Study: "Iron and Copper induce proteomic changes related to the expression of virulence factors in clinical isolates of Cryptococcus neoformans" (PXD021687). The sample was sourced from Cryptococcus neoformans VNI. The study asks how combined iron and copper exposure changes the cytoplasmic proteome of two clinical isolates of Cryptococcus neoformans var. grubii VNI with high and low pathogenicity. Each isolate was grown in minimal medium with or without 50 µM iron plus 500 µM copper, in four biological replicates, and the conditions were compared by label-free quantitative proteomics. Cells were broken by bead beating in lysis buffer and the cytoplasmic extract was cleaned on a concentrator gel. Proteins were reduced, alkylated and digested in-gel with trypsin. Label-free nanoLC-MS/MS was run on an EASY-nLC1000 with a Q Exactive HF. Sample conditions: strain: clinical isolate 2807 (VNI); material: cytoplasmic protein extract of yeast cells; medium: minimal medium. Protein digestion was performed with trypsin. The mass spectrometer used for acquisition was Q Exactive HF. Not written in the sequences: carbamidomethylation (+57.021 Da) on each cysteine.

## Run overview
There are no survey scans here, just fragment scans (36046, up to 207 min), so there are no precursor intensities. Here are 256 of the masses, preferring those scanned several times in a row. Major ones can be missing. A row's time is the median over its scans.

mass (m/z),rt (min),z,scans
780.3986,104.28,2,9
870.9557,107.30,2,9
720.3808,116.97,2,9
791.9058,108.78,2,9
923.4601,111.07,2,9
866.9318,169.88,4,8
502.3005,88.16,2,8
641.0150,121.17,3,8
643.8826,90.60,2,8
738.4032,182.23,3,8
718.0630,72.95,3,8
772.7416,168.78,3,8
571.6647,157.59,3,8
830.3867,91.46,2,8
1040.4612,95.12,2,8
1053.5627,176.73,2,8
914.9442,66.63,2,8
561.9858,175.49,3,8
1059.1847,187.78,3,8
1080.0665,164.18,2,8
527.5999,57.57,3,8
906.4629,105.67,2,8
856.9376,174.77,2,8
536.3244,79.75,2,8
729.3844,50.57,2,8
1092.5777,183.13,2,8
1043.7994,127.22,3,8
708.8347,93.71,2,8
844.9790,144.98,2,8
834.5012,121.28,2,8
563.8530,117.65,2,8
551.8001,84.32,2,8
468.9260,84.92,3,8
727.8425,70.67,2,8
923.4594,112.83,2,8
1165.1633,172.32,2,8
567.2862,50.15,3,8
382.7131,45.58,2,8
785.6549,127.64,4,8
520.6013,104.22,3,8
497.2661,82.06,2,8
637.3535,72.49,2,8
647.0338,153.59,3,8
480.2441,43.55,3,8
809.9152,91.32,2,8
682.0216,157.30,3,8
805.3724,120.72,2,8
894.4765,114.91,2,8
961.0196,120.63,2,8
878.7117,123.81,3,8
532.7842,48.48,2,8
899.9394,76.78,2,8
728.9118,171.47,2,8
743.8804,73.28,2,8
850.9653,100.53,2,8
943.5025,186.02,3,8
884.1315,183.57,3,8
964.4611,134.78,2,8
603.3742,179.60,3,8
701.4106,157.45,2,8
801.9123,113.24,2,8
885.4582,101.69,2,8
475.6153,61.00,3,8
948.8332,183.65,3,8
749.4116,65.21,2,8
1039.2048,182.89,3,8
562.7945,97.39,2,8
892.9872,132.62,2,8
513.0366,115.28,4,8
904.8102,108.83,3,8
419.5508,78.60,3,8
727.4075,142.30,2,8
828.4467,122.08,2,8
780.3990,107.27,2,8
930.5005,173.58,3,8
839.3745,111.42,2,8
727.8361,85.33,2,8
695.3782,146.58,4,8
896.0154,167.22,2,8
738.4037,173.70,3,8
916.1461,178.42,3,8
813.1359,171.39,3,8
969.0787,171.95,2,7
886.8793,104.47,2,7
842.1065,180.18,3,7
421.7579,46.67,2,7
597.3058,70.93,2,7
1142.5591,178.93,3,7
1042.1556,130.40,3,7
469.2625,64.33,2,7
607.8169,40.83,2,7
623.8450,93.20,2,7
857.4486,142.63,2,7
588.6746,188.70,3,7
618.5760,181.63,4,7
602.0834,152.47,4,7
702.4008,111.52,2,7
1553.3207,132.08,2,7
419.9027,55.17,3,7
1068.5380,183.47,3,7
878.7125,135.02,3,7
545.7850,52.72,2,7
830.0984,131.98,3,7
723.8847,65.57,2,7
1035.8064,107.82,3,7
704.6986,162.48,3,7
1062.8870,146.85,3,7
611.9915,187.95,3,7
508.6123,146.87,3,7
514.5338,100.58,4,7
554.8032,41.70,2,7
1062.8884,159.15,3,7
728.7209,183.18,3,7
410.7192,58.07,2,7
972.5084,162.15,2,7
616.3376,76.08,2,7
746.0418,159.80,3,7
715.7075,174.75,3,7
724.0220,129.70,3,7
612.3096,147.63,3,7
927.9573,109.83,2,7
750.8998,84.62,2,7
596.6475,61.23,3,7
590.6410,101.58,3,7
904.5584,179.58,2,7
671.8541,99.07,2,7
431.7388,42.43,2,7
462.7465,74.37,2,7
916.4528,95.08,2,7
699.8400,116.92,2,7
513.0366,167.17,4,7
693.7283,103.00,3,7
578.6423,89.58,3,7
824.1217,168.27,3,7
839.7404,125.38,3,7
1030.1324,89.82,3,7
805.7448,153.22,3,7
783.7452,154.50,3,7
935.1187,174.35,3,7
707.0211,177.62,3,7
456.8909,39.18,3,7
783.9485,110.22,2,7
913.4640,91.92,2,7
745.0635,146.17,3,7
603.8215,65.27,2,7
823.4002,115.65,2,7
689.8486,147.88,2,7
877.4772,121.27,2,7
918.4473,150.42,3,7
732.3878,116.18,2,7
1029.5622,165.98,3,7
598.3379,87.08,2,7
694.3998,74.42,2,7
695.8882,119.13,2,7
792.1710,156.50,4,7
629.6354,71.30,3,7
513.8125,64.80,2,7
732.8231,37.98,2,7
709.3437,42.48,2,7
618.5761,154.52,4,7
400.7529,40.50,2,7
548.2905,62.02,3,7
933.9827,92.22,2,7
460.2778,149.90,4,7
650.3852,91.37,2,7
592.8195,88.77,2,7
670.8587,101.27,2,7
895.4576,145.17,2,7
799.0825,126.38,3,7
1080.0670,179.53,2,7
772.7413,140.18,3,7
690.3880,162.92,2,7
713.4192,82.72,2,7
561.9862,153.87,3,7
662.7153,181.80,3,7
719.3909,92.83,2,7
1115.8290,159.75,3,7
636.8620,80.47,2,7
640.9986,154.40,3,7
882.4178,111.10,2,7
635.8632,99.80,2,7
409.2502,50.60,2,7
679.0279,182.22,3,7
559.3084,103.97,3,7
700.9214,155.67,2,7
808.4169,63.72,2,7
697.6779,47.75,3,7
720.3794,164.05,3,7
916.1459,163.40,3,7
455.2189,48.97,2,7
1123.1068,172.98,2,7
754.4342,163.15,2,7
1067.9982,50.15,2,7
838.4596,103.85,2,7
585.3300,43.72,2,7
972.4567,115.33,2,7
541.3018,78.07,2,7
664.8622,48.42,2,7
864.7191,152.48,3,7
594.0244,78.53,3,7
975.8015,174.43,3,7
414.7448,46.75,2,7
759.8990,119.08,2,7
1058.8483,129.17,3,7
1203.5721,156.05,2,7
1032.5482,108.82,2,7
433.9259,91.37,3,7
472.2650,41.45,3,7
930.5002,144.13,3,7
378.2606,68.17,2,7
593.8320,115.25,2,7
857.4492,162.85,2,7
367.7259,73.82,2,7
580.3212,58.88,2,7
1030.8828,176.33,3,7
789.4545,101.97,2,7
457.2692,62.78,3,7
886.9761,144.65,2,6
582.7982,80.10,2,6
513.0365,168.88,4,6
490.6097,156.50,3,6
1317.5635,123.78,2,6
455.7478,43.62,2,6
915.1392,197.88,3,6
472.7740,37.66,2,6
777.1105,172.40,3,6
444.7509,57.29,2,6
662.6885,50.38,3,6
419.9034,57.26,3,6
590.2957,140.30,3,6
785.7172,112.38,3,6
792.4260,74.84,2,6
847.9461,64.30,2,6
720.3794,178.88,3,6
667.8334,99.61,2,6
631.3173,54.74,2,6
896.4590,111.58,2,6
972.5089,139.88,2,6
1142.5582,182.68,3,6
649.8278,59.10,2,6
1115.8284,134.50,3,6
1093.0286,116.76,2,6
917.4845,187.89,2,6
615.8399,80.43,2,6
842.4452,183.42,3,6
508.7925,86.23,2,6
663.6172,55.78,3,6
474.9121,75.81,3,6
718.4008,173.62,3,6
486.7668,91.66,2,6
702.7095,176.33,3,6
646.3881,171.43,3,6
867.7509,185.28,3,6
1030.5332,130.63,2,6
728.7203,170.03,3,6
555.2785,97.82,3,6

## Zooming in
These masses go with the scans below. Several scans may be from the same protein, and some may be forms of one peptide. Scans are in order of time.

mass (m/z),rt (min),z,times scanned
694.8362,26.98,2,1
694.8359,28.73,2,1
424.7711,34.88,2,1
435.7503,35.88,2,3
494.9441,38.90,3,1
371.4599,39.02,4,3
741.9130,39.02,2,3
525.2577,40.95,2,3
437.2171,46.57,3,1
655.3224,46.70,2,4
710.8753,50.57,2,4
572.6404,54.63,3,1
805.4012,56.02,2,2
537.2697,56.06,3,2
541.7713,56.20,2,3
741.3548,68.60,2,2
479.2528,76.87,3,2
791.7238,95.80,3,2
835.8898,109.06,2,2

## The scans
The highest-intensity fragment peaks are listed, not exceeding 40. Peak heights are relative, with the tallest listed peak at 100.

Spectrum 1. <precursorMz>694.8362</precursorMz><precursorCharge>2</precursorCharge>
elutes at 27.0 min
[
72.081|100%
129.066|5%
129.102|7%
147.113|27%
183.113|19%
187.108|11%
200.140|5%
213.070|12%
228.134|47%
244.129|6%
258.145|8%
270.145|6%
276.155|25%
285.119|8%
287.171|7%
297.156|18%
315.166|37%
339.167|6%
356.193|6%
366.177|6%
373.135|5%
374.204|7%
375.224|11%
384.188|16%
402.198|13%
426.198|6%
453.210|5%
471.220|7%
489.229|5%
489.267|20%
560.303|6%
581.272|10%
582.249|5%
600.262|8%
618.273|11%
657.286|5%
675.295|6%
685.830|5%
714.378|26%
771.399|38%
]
Proposed sequence: AGVSSSEGPGANVEK, probability 0.99
Labelled peaks: 147.11 is y1; 276.16 is y2; 375.22 is y3; 489.27 is y4; 560.30 is y5; 714.38 is y7; 771.40 is y8; 581.27 is y12^2; 129.07 is b2; 228.13 is b3; 315.17 is b4; 402.20 is b5; 489.23 is b6; 618.27 is b7; 675.30 is b8; 129.10 is y1-18; 258.15 is y2-18; 297.16 is b4-18; 384.19 is b5-18; 471.22 is b6-18; 600.26 is b7-18; 657.29 is b8-18; 200.14 is a3; 287.17 is a4; 374.20 is a5; 685.83 is parent-18^2; 187.11 is internal VS; 244.13 is internal GVS; 72.08 is immonium V

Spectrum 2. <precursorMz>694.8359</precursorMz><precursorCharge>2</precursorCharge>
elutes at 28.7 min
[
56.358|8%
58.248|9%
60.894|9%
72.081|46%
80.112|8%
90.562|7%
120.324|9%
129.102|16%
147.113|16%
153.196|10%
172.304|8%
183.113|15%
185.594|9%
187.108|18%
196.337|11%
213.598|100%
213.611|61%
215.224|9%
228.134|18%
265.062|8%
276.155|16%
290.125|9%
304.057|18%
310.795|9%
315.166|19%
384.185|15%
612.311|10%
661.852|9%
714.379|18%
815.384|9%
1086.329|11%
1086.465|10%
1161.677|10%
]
Same precursor as scan 1, but 2 min later. Recurring here: that scan's b3, b4, y1, y2 and y7.
Proposed sequence: AGVSSSEGPGANVEK, probability 0.90
Labelled peaks: 147.11 is y1; 276.16 is y2; 714.38 is y7; 228.13 is b3; 315.17 is b4; 129.10 is y1-18; 384.19 is b5-18; 72.08 is immonium V

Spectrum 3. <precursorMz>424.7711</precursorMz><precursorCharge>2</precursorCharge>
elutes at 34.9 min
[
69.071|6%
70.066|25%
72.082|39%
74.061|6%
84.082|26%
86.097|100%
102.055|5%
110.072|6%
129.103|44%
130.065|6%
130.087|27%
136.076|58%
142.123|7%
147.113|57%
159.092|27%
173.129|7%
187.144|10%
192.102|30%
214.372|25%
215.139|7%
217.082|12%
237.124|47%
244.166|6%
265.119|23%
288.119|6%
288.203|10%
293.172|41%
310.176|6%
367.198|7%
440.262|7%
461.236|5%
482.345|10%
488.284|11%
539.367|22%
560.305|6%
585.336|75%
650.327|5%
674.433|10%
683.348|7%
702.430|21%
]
Proposed sequence: RLVIGYK, probability 0.90
Labelled peaks: 147.11 is y1; 310.18 is y2; 367.20 is y3; 482.35 is b4; 539.37 is b5; 702.43 is b6; 129.10 is y1-18; 130.09 is y1-17; 674.43 is a6; 72.08 is immonium V; 84.08 is immonium K-17; 86.10 is immonium L/I; 136.08 is immonium Y

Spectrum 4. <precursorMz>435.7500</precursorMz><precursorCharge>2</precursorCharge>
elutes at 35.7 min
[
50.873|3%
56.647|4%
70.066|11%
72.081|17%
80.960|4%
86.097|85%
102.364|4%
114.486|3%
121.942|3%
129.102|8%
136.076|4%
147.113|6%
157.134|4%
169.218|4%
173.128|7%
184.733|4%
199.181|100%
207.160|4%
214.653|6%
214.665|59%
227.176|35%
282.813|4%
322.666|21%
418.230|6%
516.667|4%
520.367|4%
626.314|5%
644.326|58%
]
Proposed sequence: IIPEGVDK, probability 0.85
Labelled peaks: 147.11 is y1; 418.23 is y4; 644.33 is y6; 322.67 is y6^2; 227.18 is b2; 129.10 is y1-18; 626.31 is y6-18; 199.18 is a2; 70.07 is immonium P; 72.08 is immonium V; 86.10 is immonium L/I

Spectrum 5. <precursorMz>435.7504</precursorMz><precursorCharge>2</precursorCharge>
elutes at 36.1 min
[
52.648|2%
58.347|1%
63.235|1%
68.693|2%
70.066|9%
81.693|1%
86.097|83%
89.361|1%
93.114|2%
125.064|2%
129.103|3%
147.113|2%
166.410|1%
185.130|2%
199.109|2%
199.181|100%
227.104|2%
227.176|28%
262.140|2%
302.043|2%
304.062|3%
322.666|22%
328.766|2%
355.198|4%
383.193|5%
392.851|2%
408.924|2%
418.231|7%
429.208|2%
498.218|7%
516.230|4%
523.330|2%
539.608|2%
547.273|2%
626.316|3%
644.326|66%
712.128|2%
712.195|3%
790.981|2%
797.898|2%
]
The same precursor as scan 4 and at about the same time. The peaks in common include scan 4's b2, y1, y4, y6 and y6^2.
Proposed sequence: IIPEGVDK, probability 0.99
Labelled peaks: 147.11 is y1; 262.14 is y2; 418.23 is y4; 547.27 is y5; 644.33 is y6; 322.67 is y6^2; 227.18 is b2; 129.10 is y1-18; 626.32 is y6-18; 199.18 is a2; 199.11 is internal PE-28; 227.10 is internal PE; 383.19 is internal PEGV; 498.22 is internal PEGVD; 70.07 is immonium P; 86.10 is immonium L/I

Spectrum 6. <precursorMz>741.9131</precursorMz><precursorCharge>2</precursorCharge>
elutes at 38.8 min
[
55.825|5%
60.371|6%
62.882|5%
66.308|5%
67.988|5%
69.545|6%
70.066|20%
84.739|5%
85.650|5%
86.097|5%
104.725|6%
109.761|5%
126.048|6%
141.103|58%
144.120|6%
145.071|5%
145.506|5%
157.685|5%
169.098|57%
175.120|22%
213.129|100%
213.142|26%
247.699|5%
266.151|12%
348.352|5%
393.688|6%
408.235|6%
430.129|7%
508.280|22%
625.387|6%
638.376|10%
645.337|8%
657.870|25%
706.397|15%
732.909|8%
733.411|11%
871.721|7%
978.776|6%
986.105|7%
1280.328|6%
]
Proposed sequence: APPIEHSIHQVVR, probability 0.99
Labelled peaks: 175.12 is y1; 638.38 is y5; 657.87 is y11^2; 706.40 is y12^2; 169.10 is b2; 266.15 is b3; 508.28 is b5; 645.34 is b6; 141.10 is a2; 732.91 is parent-18^2; 70.07 is immonium P; 86.10 is immonium L/I; 733.41 is parent-18^2 M+1

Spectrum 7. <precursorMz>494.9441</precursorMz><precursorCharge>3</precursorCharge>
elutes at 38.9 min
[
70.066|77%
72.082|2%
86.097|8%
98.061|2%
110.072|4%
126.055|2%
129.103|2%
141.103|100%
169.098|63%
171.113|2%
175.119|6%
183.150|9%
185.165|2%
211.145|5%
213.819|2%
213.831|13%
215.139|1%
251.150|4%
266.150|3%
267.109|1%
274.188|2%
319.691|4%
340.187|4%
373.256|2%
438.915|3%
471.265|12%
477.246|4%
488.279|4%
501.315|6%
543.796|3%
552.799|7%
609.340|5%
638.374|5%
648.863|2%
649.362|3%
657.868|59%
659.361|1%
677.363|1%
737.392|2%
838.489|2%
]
The same neutral mass as scan 6, at another charge and at about the same time. The peaks in common include scan 6's b2, b3, y1, y5 and y11^2.
Proposed sequence: APPIEHSIHQVVR, probability 0.99
Labelled peaks: 175.12 is y1; 274.19 is y2; 373.26 is y3; 501.32 is y4; 638.37 is y5; 319.69 is y5^2; 838.49 is y7; 488.28 is y8^2; 552.80 is y9^2; 609.34 is y10^2; 657.87 is y11^2; 438.92 is y11^3; 471.27 is y12^3; 169.10 is b2; 266.15 is b3; 543.80 is y9-18^2; 648.86 is y11-18^2; 141.10 is a2; 183.15 is internal PI-28; 211.15 is internal PI; 251.15 is internal IH; 267.11 is internal EH; 340.19 is internal PIE; 477.25 is internal PIEH; 677.36 is internal PIEHSI; 70.07 is immonium P; 72.08 is immonium V; 86.10 is immonium L/I; 110.07 is immonium H; 649.36 is y11-18^2 M+1

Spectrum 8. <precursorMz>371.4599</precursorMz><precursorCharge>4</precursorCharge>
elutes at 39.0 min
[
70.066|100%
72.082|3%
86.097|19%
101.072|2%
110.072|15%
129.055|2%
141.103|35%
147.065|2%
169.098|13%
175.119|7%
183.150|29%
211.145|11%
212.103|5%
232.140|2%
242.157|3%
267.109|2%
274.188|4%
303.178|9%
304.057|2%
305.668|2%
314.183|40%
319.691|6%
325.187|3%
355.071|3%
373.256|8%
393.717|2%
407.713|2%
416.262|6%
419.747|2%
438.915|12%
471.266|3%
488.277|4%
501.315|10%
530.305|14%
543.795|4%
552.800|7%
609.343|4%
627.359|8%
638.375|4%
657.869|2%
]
The same neutral mass as scan 7, at another charge and at about the same time. Shared peaks include scan 7's y5, y5^2, y8^2, y9^2, y10^2, y11^2, y11^3 and y12^3.
Proposed sequence: APPIEHSIHQVVR, probability 0.99
Labelled peaks: 175.12 is y1; 274.19 is y2; 373.26 is y3; 501.32 is y4; 638.38 is y5; 319.69 is y5^2; 419.75 is y7^2; 488.28 is y8^2; 552.80 is y9^2; 609.34 is y10^2; 657.87 is y11^2; 438.92 is y11^3; 471.27 is y12^3; 169.10 is b2; 543.80 is y9-18^2; 141.10 is a2; 267.11 is internal EH; 70.07 is immonium P; 72.08 is immonium V; 86.10 is immonium L/I; 101.07 is immonium Q; 110.07 is immonium H
Probably co-isolated: LPNIAGR, charge 2, m/z 370.72; its peaks: 211.15 is b2; 232.14 is y2; 303.18 is y3; 325.19 is b3; 416.26 is y4; 530.31 is y5; 627.36 is y6

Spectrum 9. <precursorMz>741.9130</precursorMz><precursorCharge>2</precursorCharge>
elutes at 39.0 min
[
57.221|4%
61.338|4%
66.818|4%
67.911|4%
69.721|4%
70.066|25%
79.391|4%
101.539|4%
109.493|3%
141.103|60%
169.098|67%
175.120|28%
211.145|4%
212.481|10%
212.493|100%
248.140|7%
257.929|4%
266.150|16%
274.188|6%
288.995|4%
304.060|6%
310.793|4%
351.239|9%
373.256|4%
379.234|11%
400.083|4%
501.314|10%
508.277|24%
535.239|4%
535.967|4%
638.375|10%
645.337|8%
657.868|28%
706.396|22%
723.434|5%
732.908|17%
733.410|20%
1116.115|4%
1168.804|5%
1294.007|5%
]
The same precursor as scan 6 and at about the same time. The peaks in common include scan 6's b2, b3, b5, b6, y1, y5, y11^2 and y12^2.
Proposed sequence: APPIEHSIHQVVR, probability 0.99
Labelled peaks: 175.12 is y1; 274.19 is y2; 373.26 is y3; 501.31 is y4; 638.38 is y5; 657.87 is y11^2; 706.40 is y12^2; 169.10 is b2; 266.15 is b3; 379.23 is b4; 508.28 is b5; 645.34 is b6; 248.14 is b3-18; 141.10 is a2; 351.24 is a4; 732.91 is parent-18^2; 211.15 is internal PI; 70.07 is immonium P; 733.41 is parent-18^2 M+1

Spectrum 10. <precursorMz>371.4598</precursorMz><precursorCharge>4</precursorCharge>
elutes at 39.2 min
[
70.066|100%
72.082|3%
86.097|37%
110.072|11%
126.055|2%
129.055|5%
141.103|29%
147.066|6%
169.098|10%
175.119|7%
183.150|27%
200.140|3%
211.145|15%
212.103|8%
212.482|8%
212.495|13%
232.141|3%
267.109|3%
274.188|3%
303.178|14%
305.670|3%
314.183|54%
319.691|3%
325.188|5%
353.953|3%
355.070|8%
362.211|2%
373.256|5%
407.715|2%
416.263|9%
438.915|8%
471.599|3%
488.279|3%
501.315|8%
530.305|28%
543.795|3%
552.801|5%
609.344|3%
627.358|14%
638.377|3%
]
The same neutral mass as scan 7, at another charge and at about the same time. The peaks in common include that scan's y3, y4, y5, y5^2, y8^2, y9^2, y10^2 and y11^3.
Proposed sequence: APPIEHSIHQVVR, probability 0.99
Labelled peaks: 175.12 is y1; 274.19 is y2; 373.26 is y3; 501.32 is y4; 638.38 is y5; 319.69 is y5^2; 488.28 is y8^2; 552.80 is y9^2; 609.34 is y10^2; 438.92 is y11^3; 169.10 is b2; 543.80 is y9-18^2; 141.10 is a2; 267.11 is internal EH; 70.07 is immonium P; 72.08 is immonium V; 86.10 is immonium L/I; 110.07 is immonium H
Probably co-isolated: LPNIAGR, charge 2, m/z 370.72; its peaks: 211.15 is b2; 232.14 is y2; 303.18 is y3; 325.19 is b3; 416.26 is y4; 530.31 is y5; 627.36 is y6

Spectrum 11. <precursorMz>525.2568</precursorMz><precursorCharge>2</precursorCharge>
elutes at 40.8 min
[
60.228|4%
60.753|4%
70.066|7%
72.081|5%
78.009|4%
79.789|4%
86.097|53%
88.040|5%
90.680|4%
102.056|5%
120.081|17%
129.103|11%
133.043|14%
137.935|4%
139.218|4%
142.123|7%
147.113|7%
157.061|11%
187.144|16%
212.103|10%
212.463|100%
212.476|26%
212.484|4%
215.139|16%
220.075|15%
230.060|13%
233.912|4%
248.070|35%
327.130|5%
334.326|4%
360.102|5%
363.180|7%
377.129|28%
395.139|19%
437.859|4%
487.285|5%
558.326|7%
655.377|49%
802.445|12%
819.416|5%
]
Proposed sequence: CSFPASGPVK, probability 0.99
Labelled peaks: 147.11 is y1; 487.29 is y5; 558.33 is y6; 655.38 is y7; 802.45 is y8; 248.07 is b2; 395.14 is b3; 129.10 is y1-18; 230.06 is b2-18; 377.13 is b3-18; 133.04 is a1; 220.08 is a2; 70.07 is immonium P; 72.08 is immonium V; 120.08 is immonium F

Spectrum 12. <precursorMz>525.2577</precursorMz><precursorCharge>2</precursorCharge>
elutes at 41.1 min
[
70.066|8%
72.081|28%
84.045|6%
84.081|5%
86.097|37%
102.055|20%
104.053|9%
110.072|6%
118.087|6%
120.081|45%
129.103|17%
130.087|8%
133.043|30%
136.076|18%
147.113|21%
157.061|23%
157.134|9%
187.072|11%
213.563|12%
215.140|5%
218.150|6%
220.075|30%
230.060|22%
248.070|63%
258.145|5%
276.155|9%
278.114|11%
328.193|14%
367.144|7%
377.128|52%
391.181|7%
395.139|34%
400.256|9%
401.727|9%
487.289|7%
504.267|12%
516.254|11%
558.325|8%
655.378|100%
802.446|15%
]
The same precursor as scan 11 and at about the same time. The peaks in common include scan 11's b2, b3, y1, y5, y6, y7 and y8.
Proposed sequence: CSFPASGPVK, probability 0.99
Labelled peaks: 147.11 is y1; 400.26 is y4; 487.29 is y5; 558.33 is y6; 655.38 is y7; 328.19 is y7^2; 802.45 is y8; 401.73 is y8^2; 248.07 is b2; 395.14 is b3; 129.10 is y1-18; 130.09 is y1-17; 230.06 is b2-18; 377.13 is b3-18; 133.04 is a1; 220.08 is a2; 367.14 is a3; 516.25 is parent-18^2; 70.07 is immonium P; 72.08 is immonium V; 84.08 is immonium K-17; 120.08 is immonium F

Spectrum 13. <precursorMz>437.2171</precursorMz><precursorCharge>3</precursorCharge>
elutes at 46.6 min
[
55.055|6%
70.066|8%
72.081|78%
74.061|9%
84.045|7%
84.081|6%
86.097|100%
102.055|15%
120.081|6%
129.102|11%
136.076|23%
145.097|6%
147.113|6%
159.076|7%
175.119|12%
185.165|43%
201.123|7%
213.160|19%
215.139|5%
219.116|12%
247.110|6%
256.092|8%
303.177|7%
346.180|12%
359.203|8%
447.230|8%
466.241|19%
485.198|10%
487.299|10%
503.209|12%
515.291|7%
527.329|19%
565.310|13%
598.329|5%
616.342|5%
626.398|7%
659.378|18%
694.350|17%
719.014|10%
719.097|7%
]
Proposed sequence: ASENTLEVYQR, probability 0.99
Labelled peaks: 175.12 is y1; 303.18 is y2; 466.24 is y3; 565.31 is y4; 694.35 is y5; 159.08 is b2; 503.21 is b5; 485.20 is b5-18; 215.14 is internal TL; 72.08 is immonium V; 74.06 is immonium T; 84.05 is immonium E-18; 86.10 is immonium L/I; 102.06 is immonium E; 136.08 is immonium Y

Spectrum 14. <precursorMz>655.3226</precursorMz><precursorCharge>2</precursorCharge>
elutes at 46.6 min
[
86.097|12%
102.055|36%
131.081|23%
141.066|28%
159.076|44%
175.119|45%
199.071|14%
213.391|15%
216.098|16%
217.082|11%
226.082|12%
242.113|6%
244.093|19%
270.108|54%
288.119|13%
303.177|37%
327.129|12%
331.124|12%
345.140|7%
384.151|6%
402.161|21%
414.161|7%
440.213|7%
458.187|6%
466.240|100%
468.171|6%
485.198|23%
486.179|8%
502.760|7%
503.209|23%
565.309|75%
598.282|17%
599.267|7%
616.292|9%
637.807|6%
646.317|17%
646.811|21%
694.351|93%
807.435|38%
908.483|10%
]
The same neutral mass as scan 13, at another charge and at about the same time. Recurring here: scan 13's b2, b5, y1, y2, y3, y4 and y5.
Proposed sequence: ASENTLEVYQR, probability 0.99
Labelled peaks: 175.12 is y1; 303.18 is y2; 466.24 is y3; 565.31 is y4; 694.35 is y5; 807.44 is y6; 908.48 is y7; 159.08 is b2; 288.12 is b3; 402.16 is b4; 503.21 is b5; 616.29 is b6; 502.76 is y8-18^2; 141.07 is b2-18; 270.11 is b3-18; 384.15 is b4-18; 485.20 is b5-18; 486.18 is b5-17; 598.28 is b6-18; 599.27 is b6-17; 131.08 is a2; 646.32 is parent-18^2; 646.81 is parent-17^2; 199.07 is internal SE-18; 216.10 is internal NT; 217.08 is internal SE; 226.08 is internal EN-18; 244.09 is internal EN; 327.13 is internal ENT-18; 331.12 is internal SEN; 345.14 is internal ENT; 86.10 is immonium L/I; 102.06 is immonium E

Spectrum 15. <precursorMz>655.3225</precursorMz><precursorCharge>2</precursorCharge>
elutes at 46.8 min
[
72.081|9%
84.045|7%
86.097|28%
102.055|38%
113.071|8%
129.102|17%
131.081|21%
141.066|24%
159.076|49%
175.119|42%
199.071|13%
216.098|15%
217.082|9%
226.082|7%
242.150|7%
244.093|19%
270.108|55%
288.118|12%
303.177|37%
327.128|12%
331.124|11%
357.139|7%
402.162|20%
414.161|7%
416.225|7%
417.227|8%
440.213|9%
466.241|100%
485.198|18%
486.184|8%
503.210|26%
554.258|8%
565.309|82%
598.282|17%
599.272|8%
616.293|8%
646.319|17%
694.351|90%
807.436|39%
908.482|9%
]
The same precursor as scan 14 and at about the same time. The peaks in common include scan 14's b6, y1, y2, y3, y4, y5, y6 and y7.
Proposed sequence: ASENTLEVYQR, probability 0.99
Labelled peaks: 175.12 is y1; 303.18 is y2; 466.24 is y3; 565.31 is y4; 694.35 is y5; 807.44 is y6; 908.48 is y7; 159.08 is b2; 288.12 is b3; 402.16 is b4; 503.21 is b5; 616.29 is b6; 141.07 is b2-18; 270.11 is b3-18; 485.20 is b5-18; 486.18 is b5-17; 598.28 is b6-18; 599.27 is b6-17; 131.08 is a2; 646.32 is parent-18^2; 199.07 is internal SE-18; 216.10 is internal NT; 217.08 is internal SE; 226.08 is internal EN-18; 244.09 is internal EN; 331.12 is internal SEN; 72.08 is immonium V; 84.05 is immonium E-18; 86.10 is immonium L/I; 102.06 is immonium E

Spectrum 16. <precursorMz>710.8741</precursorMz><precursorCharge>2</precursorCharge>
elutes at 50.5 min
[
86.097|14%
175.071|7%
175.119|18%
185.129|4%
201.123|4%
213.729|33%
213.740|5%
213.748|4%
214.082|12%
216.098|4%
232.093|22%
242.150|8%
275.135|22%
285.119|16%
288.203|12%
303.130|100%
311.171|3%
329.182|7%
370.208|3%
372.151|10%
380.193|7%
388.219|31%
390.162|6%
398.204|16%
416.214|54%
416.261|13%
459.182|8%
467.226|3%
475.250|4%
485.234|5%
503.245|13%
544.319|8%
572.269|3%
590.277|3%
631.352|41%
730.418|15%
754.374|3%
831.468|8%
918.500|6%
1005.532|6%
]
Proposed sequence: SSGAISSTVSQQLR, probability 0.99
Labelled peaks: 175.12 is y1; 288.20 is y2; 416.26 is y3; 544.32 is y4; 631.35 is y5; 730.42 is y6; 831.47 is y7; 918.50 is y8; 1005.53 is y9; 175.07 is b2; 232.09 is b3; 303.13 is b4; 416.21 is b5; 503.25 is b6; 590.28 is b7; 214.08 is b3-18; 285.12 is b4-18; 398.20 is b5-18; 485.23 is b6-18; 572.27 is b7-18; 275.14 is a4; 388.22 is a5; 475.25 is a6; 185.13 is internal AI; 201.12 is internal IS; 216.10 is internal SQ; 242.15 is internal QL; 329.18 is internal SGAI; 370.21 is internal QQL; 86.10 is immonium L/I

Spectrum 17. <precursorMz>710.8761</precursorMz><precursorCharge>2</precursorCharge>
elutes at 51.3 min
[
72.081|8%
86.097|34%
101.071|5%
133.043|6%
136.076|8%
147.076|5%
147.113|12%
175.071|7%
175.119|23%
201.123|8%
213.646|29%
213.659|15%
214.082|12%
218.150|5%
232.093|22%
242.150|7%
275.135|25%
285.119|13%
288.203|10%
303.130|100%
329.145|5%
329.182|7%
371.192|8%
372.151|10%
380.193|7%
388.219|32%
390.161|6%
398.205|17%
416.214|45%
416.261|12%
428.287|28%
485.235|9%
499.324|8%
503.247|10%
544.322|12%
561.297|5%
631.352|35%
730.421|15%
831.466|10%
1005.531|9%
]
The same precursor as scan 16. The peaks in common include that scan's y1, y2, y3, y4, y5, y6, y7 and y9.
Proposed sequence: SSGAISSTVSQQLR, probability 0.99
Labelled peaks: 175.12 is y1; 288.20 is y2; 416.26 is y3; 544.32 is y4; 631.35 is y5; 730.42 is y6; 831.47 is y7; 1005.53 is y9; 175.07 is b2; 232.09 is b3; 303.13 is b4; 416.21 is b5; 503.25 is b6; 214.08 is b3-18; 285.12 is b4-18; 398.21 is b5-18; 485.24 is b6-18; 147.08 is a2; 275.14 is a4; 388.22 is a5; 201.12 is internal IS; 242.15 is internal QL; 329.18 is internal SGAI; 72.08 is immonium V; 86.10 is immonium L/I; 101.07 is immonium Q

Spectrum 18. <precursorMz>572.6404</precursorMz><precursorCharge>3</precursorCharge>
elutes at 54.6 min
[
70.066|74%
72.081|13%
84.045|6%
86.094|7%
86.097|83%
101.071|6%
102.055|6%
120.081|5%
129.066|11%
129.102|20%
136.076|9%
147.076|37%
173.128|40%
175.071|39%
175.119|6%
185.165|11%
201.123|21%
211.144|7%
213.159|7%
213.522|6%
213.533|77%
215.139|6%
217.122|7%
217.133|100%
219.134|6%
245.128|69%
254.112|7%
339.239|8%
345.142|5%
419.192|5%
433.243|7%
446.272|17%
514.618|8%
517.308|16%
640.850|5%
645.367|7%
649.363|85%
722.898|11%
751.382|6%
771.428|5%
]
Proposed sequence: SSPFPLKADQQAAVTR, probability 0.90
Labelled peaks: 175.12 is y1; 446.27 is y4; 517.31 is y5; 645.37 is y6; 649.36 is y12^2; 722.90 is y13^2; 771.43 is y14^2; 514.62 is y14^3; 175.07 is b2; 419.19 is b4; 640.85 is y12-17^2; 254.11 is b3-18; 147.08 is a2; 173.13 is internal VT-28; 201.12 is internal VT; 211.14 is internal PL; 217.13 is internal PF-28; 245.13 is internal PF; 339.24 is internal PLK; 70.07 is immonium P; 72.08 is immonium V; 84.05 is immonium Q-17; 86.10 is immonium L/I; 101.07 is immonium Q; 120.08 is immonium F

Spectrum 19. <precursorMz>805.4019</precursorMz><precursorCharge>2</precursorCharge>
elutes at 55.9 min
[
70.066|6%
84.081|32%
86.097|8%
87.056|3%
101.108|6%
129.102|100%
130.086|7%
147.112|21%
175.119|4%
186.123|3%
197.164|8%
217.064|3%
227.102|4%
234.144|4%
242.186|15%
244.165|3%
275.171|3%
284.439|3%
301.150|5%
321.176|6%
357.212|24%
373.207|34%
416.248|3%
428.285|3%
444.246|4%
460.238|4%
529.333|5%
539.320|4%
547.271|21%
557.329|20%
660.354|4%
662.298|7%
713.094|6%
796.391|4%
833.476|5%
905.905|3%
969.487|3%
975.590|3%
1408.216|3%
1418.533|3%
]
Proposed sequence: KIDSLYLDDSSPEK, probability 0.99
Labelled peaks: 147.11 is y1; 373.21 is y3; 460.24 is y4; 547.27 is y5; 662.30 is y6; 242.19 is b2; 357.21 is b3; 444.25 is b4; 557.33 is b5; 833.48 is b7; 129.10 is y1-18; 130.09 is y1-17; 539.32 is b5-18; 101.11 is a1; 416.25 is a4; 529.33 is a5; 796.39 is parent-18^2; 227.10 is internal PE; 70.07 is immonium P; 84.08 is immonium K-17; 86.10 is immonium L/I

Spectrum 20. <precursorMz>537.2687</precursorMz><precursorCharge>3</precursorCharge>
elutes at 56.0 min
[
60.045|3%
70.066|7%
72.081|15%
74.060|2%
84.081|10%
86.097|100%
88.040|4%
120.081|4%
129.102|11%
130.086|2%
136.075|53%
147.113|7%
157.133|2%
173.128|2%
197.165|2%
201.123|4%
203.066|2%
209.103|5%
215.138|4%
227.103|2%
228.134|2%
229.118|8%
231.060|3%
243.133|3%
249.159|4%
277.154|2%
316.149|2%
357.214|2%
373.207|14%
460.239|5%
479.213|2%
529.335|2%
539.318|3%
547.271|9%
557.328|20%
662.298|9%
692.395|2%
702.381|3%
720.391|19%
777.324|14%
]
The same neutral mass as scan 19, in a different charge state and at about the same time. Recurring here: that scan's b3, b5, y1, y3, y4, y5 and y6.
Proposed sequence: KIDSLYLDDSSPEK, probability 0.99
Labelled peaks: 147.11 is y1; 74.06 is y1^2; 373.21 is y3; 460.24 is y4; 547.27 is y5; 662.30 is y6; 777.32 is y7; 357.21 is b3; 557.33 is b5; 720.39 is b6; 129.10 is y1-18; 130.09 is y1-17; 539.32 is b5-18; 702.38 is b6-18; 529.34 is a5; 692.40 is a6; 173.13 is internal SL-28; 201.12 is internal SL; 203.07 is internal DS; 227.10 is internal PE; 229.12 is internal ID; 231.06 is internal DD; 249.16 is internal LY-28; 277.15 is internal LY; 316.15 is internal IDS; 479.21 is internal DSLY; 60.05 is immonium S; 70.07 is immonium P; 84.08 is immonium K-17; 86.10 is immonium L/I; 88.04 is immonium D; 136.08 is immonium Y

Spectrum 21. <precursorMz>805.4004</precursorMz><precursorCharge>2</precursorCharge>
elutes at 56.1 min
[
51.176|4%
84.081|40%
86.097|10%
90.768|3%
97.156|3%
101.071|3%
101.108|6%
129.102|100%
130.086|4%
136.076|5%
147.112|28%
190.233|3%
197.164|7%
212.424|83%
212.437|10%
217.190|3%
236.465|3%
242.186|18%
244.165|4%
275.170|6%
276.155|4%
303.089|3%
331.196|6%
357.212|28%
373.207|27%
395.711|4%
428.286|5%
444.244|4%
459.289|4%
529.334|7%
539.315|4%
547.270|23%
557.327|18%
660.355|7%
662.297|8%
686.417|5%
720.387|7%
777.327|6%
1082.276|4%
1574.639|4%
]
Same neutral mass as scan 20, in a different charge state and at about the same time. Shared peaks include scan 20's b3, b5, b6, y1, y3, y5, y6 and y7.
Proposed sequence: KIDSLYLDDSSPEK, probability 0.99
Labelled peaks: 147.11 is y1; 276.16 is y2; 373.21 is y3; 547.27 is y5; 662.30 is y6; 777.33 is y7; 242.19 is b2; 357.21 is b3; 444.24 is b4; 557.33 is b5; 720.39 is b6; 129.10 is y1-18; 130.09 is y1-17; 539.32 is b5-18; 101.11 is a1; 529.33 is a5; 84.08 is immonium K-17; 86.10 is immonium L/I; 136.08 is immonium Y

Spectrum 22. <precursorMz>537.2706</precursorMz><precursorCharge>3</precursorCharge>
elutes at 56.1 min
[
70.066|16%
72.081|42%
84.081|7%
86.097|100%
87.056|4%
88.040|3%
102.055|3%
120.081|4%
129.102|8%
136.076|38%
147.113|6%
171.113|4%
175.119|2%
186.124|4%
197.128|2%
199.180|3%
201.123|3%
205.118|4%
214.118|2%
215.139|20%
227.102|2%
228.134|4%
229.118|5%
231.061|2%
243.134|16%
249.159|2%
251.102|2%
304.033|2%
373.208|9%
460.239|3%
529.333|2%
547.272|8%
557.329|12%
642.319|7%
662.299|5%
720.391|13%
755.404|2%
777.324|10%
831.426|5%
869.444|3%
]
Same neutral mass as scan 19, at another charge and at about the same time. Recurring here: that scan's b5, y1, y3, y4, y5 and y6.
Proposed sequence: KIDSLYLDDSSPEK, probability 0.99
Labelled peaks: 147.11 is y1; 373.21 is y3; 460.24 is y4; 547.27 is y5; 662.30 is y6; 777.32 is y7; 557.33 is b5; 720.39 is b6; 129.10 is y1-18; 529.33 is a5; 201.12 is internal SL; 227.10 is internal PE; 229.12 is internal ID; 231.06 is internal DD; 70.07 is immonium P; 84.08 is immonium K-17; 86.10 is immonium L/I; 88.04 is immonium D; 102.06 is immonium E; 136.08 is immonium Y

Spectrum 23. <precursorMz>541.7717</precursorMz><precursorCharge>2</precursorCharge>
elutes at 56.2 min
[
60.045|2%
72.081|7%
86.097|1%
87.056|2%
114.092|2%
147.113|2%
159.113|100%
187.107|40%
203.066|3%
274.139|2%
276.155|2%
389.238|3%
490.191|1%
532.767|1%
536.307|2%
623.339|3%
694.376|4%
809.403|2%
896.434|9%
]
Proposed sequence: SVSDASFLEK, probability 0.99
Labelled peaks: 147.11 is y1; 276.16 is y2; 389.24 is y3; 536.31 is y4; 623.34 is y5; 694.38 is y6; 809.40 is y7; 896.43 is y8; 187.11 is b2; 274.14 is b3; 60.05 is a1; 159.11 is a2; 532.77 is parent-18^2; 203.07 is internal SD; 72.08 is immonium V; 86.10 is immonium L/I

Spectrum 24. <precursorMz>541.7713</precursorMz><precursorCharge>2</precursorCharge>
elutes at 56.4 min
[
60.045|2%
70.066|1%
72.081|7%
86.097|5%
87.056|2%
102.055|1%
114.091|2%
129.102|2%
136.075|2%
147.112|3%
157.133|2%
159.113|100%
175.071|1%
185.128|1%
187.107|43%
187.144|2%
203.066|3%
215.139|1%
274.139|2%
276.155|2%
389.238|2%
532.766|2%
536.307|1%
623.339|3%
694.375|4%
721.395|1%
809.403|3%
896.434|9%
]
The same precursor as scan 23 and at about the same time. Recurring here: that scan's y1, y2, y3, y4, y5, y6, y7 and y8.
Proposed sequence: SVSDASFLEK, probability 0.99
Labelled peaks: 147.11 is y1; 276.16 is y2; 389.24 is y3; 536.31 is y4; 623.34 is y5; 694.38 is y6; 809.40 is y7; 896.43 is y8; 187.11 is b2; 274.14 is b3; 129.10 is y1-18; 60.05 is a1; 159.11 is a2; 532.77 is parent-18^2; 175.07 is internal SD-28; 203.07 is internal SD; 72.08 is immonium V; 86.10 is immonium L/I; 102.06 is immonium E

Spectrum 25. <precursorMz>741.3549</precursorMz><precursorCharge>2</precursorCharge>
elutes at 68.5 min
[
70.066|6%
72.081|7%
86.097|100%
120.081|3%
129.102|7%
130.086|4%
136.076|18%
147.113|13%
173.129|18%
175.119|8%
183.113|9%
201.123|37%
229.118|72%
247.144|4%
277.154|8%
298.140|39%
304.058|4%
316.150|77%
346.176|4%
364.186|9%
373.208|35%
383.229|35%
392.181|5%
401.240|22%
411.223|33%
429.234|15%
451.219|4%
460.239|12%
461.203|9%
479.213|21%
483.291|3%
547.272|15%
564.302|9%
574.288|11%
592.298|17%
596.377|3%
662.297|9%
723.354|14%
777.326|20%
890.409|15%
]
Relative to scan 20, the neutral mass is about 128.09 Da lighter. Shared peaks include scan 20's y1, y3, y4, y5, y6 and y7. Moved by the same mass: scan 20's b3 to 229.12 (b2 here), b5 to 429.23 (b4 here), b6 to 592.30 (b5 here).
Proposed sequence: IDSLYLDDSSPEK, probability 0.99
Labelled peaks: 147.11 is y1; 373.21 is y3; 460.24 is y4; 547.27 is y5; 662.30 is y6; 777.33 is y7; 890.41 is y8; 229.12 is b2; 316.15 is b3; 429.23 is b4; 592.30 is b5; 129.10 is y1-18; 130.09 is y1-17; 298.14 is b3-18; 411.22 is b4-18; 574.29 is b5-18; 201.12 is a2; 401.24 is a4; 564.30 is a5; 277.15 is internal LY; 346.18 is internal SLY-18; 364.19 is internal SLY; 392.18 is internal YLD; 479.21 is internal DSLY; 70.07 is immonium P; 86.10 is immonium L/I; 136.08 is immonium Y

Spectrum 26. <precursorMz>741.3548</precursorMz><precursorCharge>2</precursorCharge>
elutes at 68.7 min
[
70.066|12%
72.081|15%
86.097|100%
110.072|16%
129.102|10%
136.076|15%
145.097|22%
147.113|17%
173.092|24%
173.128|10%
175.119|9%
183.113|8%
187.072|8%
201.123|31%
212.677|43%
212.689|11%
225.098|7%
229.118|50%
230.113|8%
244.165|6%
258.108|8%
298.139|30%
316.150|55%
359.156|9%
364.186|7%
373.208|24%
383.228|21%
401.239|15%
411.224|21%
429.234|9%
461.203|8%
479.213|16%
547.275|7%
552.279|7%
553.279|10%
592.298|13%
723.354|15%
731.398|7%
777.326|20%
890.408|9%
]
The same precursor as scan 25 and at about the same time. Recurring here: that scan's b3, b4, b5, y1, y3, y5, y7 and y8.
Proposed sequence: IDSLYLDDSSPEK, probability 0.99
Labelled peaks: 147.11 is y1; 373.21 is y3; 547.28 is y5; 777.33 is y7; 890.41 is y8; 229.12 is b2; 316.15 is b3; 429.23 is b4; 592.30 is b5; 129.10 is y1-18; 298.14 is b3-18; 411.22 is b4-18; 201.12 is a2; 401.24 is a4; 364.19 is internal SLY; 479.21 is internal DSLY; 70.07 is immonium P; 86.10 is immonium L/I; 136.08 is immonium Y

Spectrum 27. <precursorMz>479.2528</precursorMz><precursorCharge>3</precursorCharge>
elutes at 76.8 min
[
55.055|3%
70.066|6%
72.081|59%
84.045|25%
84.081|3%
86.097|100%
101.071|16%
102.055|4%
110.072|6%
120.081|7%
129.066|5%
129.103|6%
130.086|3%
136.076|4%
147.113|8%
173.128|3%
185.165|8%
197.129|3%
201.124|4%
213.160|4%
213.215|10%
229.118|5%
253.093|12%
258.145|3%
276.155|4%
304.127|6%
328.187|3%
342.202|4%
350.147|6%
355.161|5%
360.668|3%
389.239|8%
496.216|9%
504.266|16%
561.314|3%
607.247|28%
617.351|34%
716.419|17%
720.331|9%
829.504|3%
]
Proposed sequence: HDPEQLVIDLEK, probability 0.99
Labelled peaks: 147.11 is y1; 276.16 is y2; 389.24 is y3; 504.27 is y4; 617.35 is y5; 716.42 is y6; 829.50 is y7; 253.09 is b2; 350.15 is b3; 607.25 is b5; 304.13 is b5^2; 720.33 is b6; 360.67 is b6^2; 129.10 is y1-18; 130.09 is y1-17; 258.15 is y2-18; 185.17 is internal LV-28; 201.12 is internal ID-28; 213.16 is internal LV; 229.12 is internal ID; 328.19 is internal VID; 342.20 is internal IDL; 355.16 is internal PEQ; 70.07 is immonium P; 72.08 is immonium V; 84.05 is immonium E-18; 84.08 is immonium K-17; 86.10 is immonium L/I; 101.07 is immonium Q; 102.06 is immonium E; 110.07 is immonium H

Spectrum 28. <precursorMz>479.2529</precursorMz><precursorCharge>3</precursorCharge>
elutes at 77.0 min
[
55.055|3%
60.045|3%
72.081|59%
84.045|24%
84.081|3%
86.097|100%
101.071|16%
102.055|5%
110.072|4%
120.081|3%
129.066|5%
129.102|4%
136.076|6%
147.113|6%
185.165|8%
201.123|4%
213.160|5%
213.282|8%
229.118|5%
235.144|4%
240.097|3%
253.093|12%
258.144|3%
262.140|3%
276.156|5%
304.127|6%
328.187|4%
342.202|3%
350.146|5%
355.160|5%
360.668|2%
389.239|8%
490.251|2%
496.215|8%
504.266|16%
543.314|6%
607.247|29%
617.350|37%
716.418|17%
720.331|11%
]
The same precursor as scan 27 and at about the same time. Shared peaks include that scan's b6, b6^2, y1, y2, y3, y4, y5 and y6.
Proposed sequence: HDPEQLVIDLEK, probability 0.99
Labelled peaks: 147.11 is y1; 276.16 is y2; 389.24 is y3; 504.27 is y4; 617.35 is y5; 716.42 is y6; 253.09 is b2; 350.15 is b3; 240.10 is b4^2; 607.25 is b5; 304.13 is b5^2; 720.33 is b6; 360.67 is b6^2; 129.10 is y1-18; 258.14 is y2-18; 185.17 is internal LV-28; 201.12 is internal ID-28; 213.16 is internal LV; 229.12 is internal ID; 328.19 is internal VID; 342.20 is internal IDL; 355.16 is internal PEQ; 72.08 is immonium V; 84.05 is immonium E-18; 84.08 is immonium K-17; 86.10 is immonium L/I; 101.07 is immonium Q; 102.06 is immonium E; 110.07 is immonium H

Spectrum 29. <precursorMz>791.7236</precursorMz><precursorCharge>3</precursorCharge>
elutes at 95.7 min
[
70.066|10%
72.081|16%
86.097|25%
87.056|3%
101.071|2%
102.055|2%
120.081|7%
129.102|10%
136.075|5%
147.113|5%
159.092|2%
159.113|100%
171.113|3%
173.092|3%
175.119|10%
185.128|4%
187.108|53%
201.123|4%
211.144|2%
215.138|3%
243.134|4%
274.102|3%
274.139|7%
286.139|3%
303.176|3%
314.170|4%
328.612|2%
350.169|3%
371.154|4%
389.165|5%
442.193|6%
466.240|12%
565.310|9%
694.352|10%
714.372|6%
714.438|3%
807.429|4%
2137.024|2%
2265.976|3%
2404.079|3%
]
Relative to scan 14, this peptide measures about 1063.52 Da heavier. Shared peaks include that scan's y1, y2, y3, y4, y5 and y6.
Proposed sequence: SVSDASFLEKASENTLEVYQR, probability 0.90
Labelled peaks: 175.12 is y1; 303.18 is y2; 466.24 is y3; 565.31 is y4; 694.35 is y5; 807.43 is y6; 187.11 is b2; 274.14 is b3; 389.17 is b4; 371.15 is b4-18; 442.19 is b5-18; 159.11 is a2; 215.14 is internal TL; 243.13 is internal LE; 274.10 is internal SDA; 72.08 is immonium V; 86.10 is immonium L/I; 87.06 is immonium N; 101.07 is immonium Q; 102.06 is immonium E; 120.08 is immonium F; 136.08 is immonium Y

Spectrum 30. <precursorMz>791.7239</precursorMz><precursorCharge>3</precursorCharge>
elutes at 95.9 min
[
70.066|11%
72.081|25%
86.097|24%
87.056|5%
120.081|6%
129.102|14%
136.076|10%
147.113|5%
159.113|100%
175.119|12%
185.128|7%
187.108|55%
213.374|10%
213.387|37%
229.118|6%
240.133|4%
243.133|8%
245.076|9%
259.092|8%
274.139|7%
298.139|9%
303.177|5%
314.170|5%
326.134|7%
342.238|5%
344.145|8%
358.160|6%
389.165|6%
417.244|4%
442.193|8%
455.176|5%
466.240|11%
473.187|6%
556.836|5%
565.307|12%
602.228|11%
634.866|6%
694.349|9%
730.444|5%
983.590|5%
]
Same precursor as scan 29 and at about the same time. The peaks in common include scan 29's b2, b3, b4, y1, y2, y3, y4 and y5.
Proposed sequence: SVSDASFLEKASENTLEVYQR, probability 0.90
Labelled peaks: 175.12 is y1; 303.18 is y2; 466.24 is y3; 565.31 is y4; 694.35 is y5; 187.11 is b2; 274.14 is b3; 389.17 is b4; 442.19 is b5-18; 159.11 is a2; 229.12 is internal EV; 243.13 is internal LE; 72.08 is immonium V; 86.10 is immonium L/I; 87.06 is immonium N; 120.08 is immonium F; 136.08 is immonium Y

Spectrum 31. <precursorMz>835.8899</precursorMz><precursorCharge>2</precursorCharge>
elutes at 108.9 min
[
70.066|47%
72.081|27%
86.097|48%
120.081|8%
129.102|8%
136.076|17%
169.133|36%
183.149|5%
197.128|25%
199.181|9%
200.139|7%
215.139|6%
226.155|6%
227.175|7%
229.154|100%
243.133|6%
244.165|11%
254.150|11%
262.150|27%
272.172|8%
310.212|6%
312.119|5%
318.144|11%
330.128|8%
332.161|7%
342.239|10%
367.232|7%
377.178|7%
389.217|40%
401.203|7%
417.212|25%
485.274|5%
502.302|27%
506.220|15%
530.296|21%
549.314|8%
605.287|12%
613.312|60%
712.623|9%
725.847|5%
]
Proposed sequence: YGPVIEMFEVEDSR, probability 0.99
Labelled peaks: 262.15 is y2; 377.18 is y3; 506.22 is y4; 605.29 is y5; 725.85 is y12^2; 318.14 is b3; 417.21 is b4; 530.30 is b5; 389.22 is a4; 502.30 is a5; 254.15 is internal GPV; 310.21 is internal PVI; 367.23 is internal GPVI; 70.07 is immonium P; 72.08 is immonium V; 86.10 is immonium L/I; 120.08 is immonium F; 136.08 is immonium Y

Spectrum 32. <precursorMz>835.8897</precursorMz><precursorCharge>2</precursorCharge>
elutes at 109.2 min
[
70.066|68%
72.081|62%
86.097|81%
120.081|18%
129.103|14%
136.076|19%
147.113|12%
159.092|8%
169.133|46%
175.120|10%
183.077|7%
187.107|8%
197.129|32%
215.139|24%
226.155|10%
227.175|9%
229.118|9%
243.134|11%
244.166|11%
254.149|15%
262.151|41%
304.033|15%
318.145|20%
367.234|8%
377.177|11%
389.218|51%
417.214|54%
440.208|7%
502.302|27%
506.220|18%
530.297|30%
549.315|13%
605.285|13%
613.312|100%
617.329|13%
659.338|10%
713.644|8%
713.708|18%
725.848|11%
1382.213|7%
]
The same precursor as scan 31 and at about the same time. Recurring here: scan 31's b3, b4, b5, y2, y3, y4, y5 and y12^2.
Proposed sequence: YGPVIEMFEVEDSR, probability 0.99
Labelled peaks: 175.12 is y1; 262.15 is y2; 377.18 is y3; 506.22 is y4; 605.29 is y5; 725.85 is y12^2; 318.15 is b3; 417.21 is b4; 530.30 is b5; 659.34 is b6; 389.22 is a4; 502.30 is a5; 169.13 is internal PV-28; 197.13 is internal PV; 215.14 is internal IE-28; 229.12 is internal EV; 243.13 is internal IE; 254.15 is internal GPV; 367.23 is internal GPVI; 70.07 is immonium P; 72.08 is immonium V; 86.10 is immonium L/I; 120.08 is immonium F; 136.08 is immonium Y

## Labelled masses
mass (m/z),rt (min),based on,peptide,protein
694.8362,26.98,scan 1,AGVSSSEGPGANVEK,NAD-specific glutamate dehydrogenase (J9VU39)
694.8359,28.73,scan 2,AGVSSSEGPGANVEK,NAD-specific glutamate dehydrogenase (J9VU39)
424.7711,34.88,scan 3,RLVIGYK,NAD-specific glutamate dehydrogenase (J9VU39)
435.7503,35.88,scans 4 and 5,IIPEGVDK,NAD-specific glutamate dehydrogenase (J9VU39)
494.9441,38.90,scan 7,APPIEHSIHQVVR,NAD-specific glutamate dehydrogenase (J9VU39)
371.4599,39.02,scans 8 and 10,APPIEHSIHQVVR,NAD-specific glutamate dehydrogenase (J9VU39)
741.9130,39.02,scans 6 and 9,APPIEHSIHQVVR,NAD-specific glutamate dehydrogenase (J9VU39)
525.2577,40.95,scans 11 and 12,CSFPASGPVK,NAD-specific glutamate dehydrogenase (J9VU39)
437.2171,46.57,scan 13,ASENTLEVYQR,NAD-specific glutamate dehydrogenase (J9VU39)
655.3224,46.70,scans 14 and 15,ASENTLEVYQR,NAD-specific glutamate dehydrogenase (J9VU39)
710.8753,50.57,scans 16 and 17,SSGAISSTVSQQLR,NAD-specific glutamate dehydrogenase (J9VU39)
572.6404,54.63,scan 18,SSPFPLKADQQAAVTR,NAD-specific glutamate dehydrogenase (J9VU39)
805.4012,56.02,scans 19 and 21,KIDSLYLDDSSPEK,NAD-specific glutamate dehydrogenase (J9VU39)
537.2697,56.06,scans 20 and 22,KIDSLYLDDSSPEK,NAD-specific glutamate dehydrogenase (J9VU39)
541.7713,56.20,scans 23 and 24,SVSDASFLEK,NAD-specific glutamate dehydrogenase (J9VU39)
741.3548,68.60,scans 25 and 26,IDSLYLDDSSPEK,NAD-specific glutamate dehydrogenase (J9VU39)
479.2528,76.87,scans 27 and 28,HDPEQLVIDLEK,NAD-specific glutamate dehydrogenase (J9VU39)
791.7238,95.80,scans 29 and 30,SVSDASFLEKASENTLEVYQR,NAD-specific glutamate dehydrogenase (J9VU39)
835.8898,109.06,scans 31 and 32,YGPVIEMFEVEDSR,NAD-specific glutamate dehydrogenase (J9VU39)

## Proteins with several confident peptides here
- Scans 1, 2, 3, 4, 5, 6, 7, 8, 9, 10, 11, 12, 13, 14, 15, 16, 17, 18, 19, 20, 21, 22, 23, 24, 25, 26, 27, 28, 29, 30, 31 and 32: 14 peptides of NAD-specific glutamate dehydrogenase (CNAG_00879, J9VU39). These scans cover residues 49-64, 121-140, 153-181, 190-203, 210-219, 229-249, 258-271, 274-280 and 329-341 of its 1056 residues.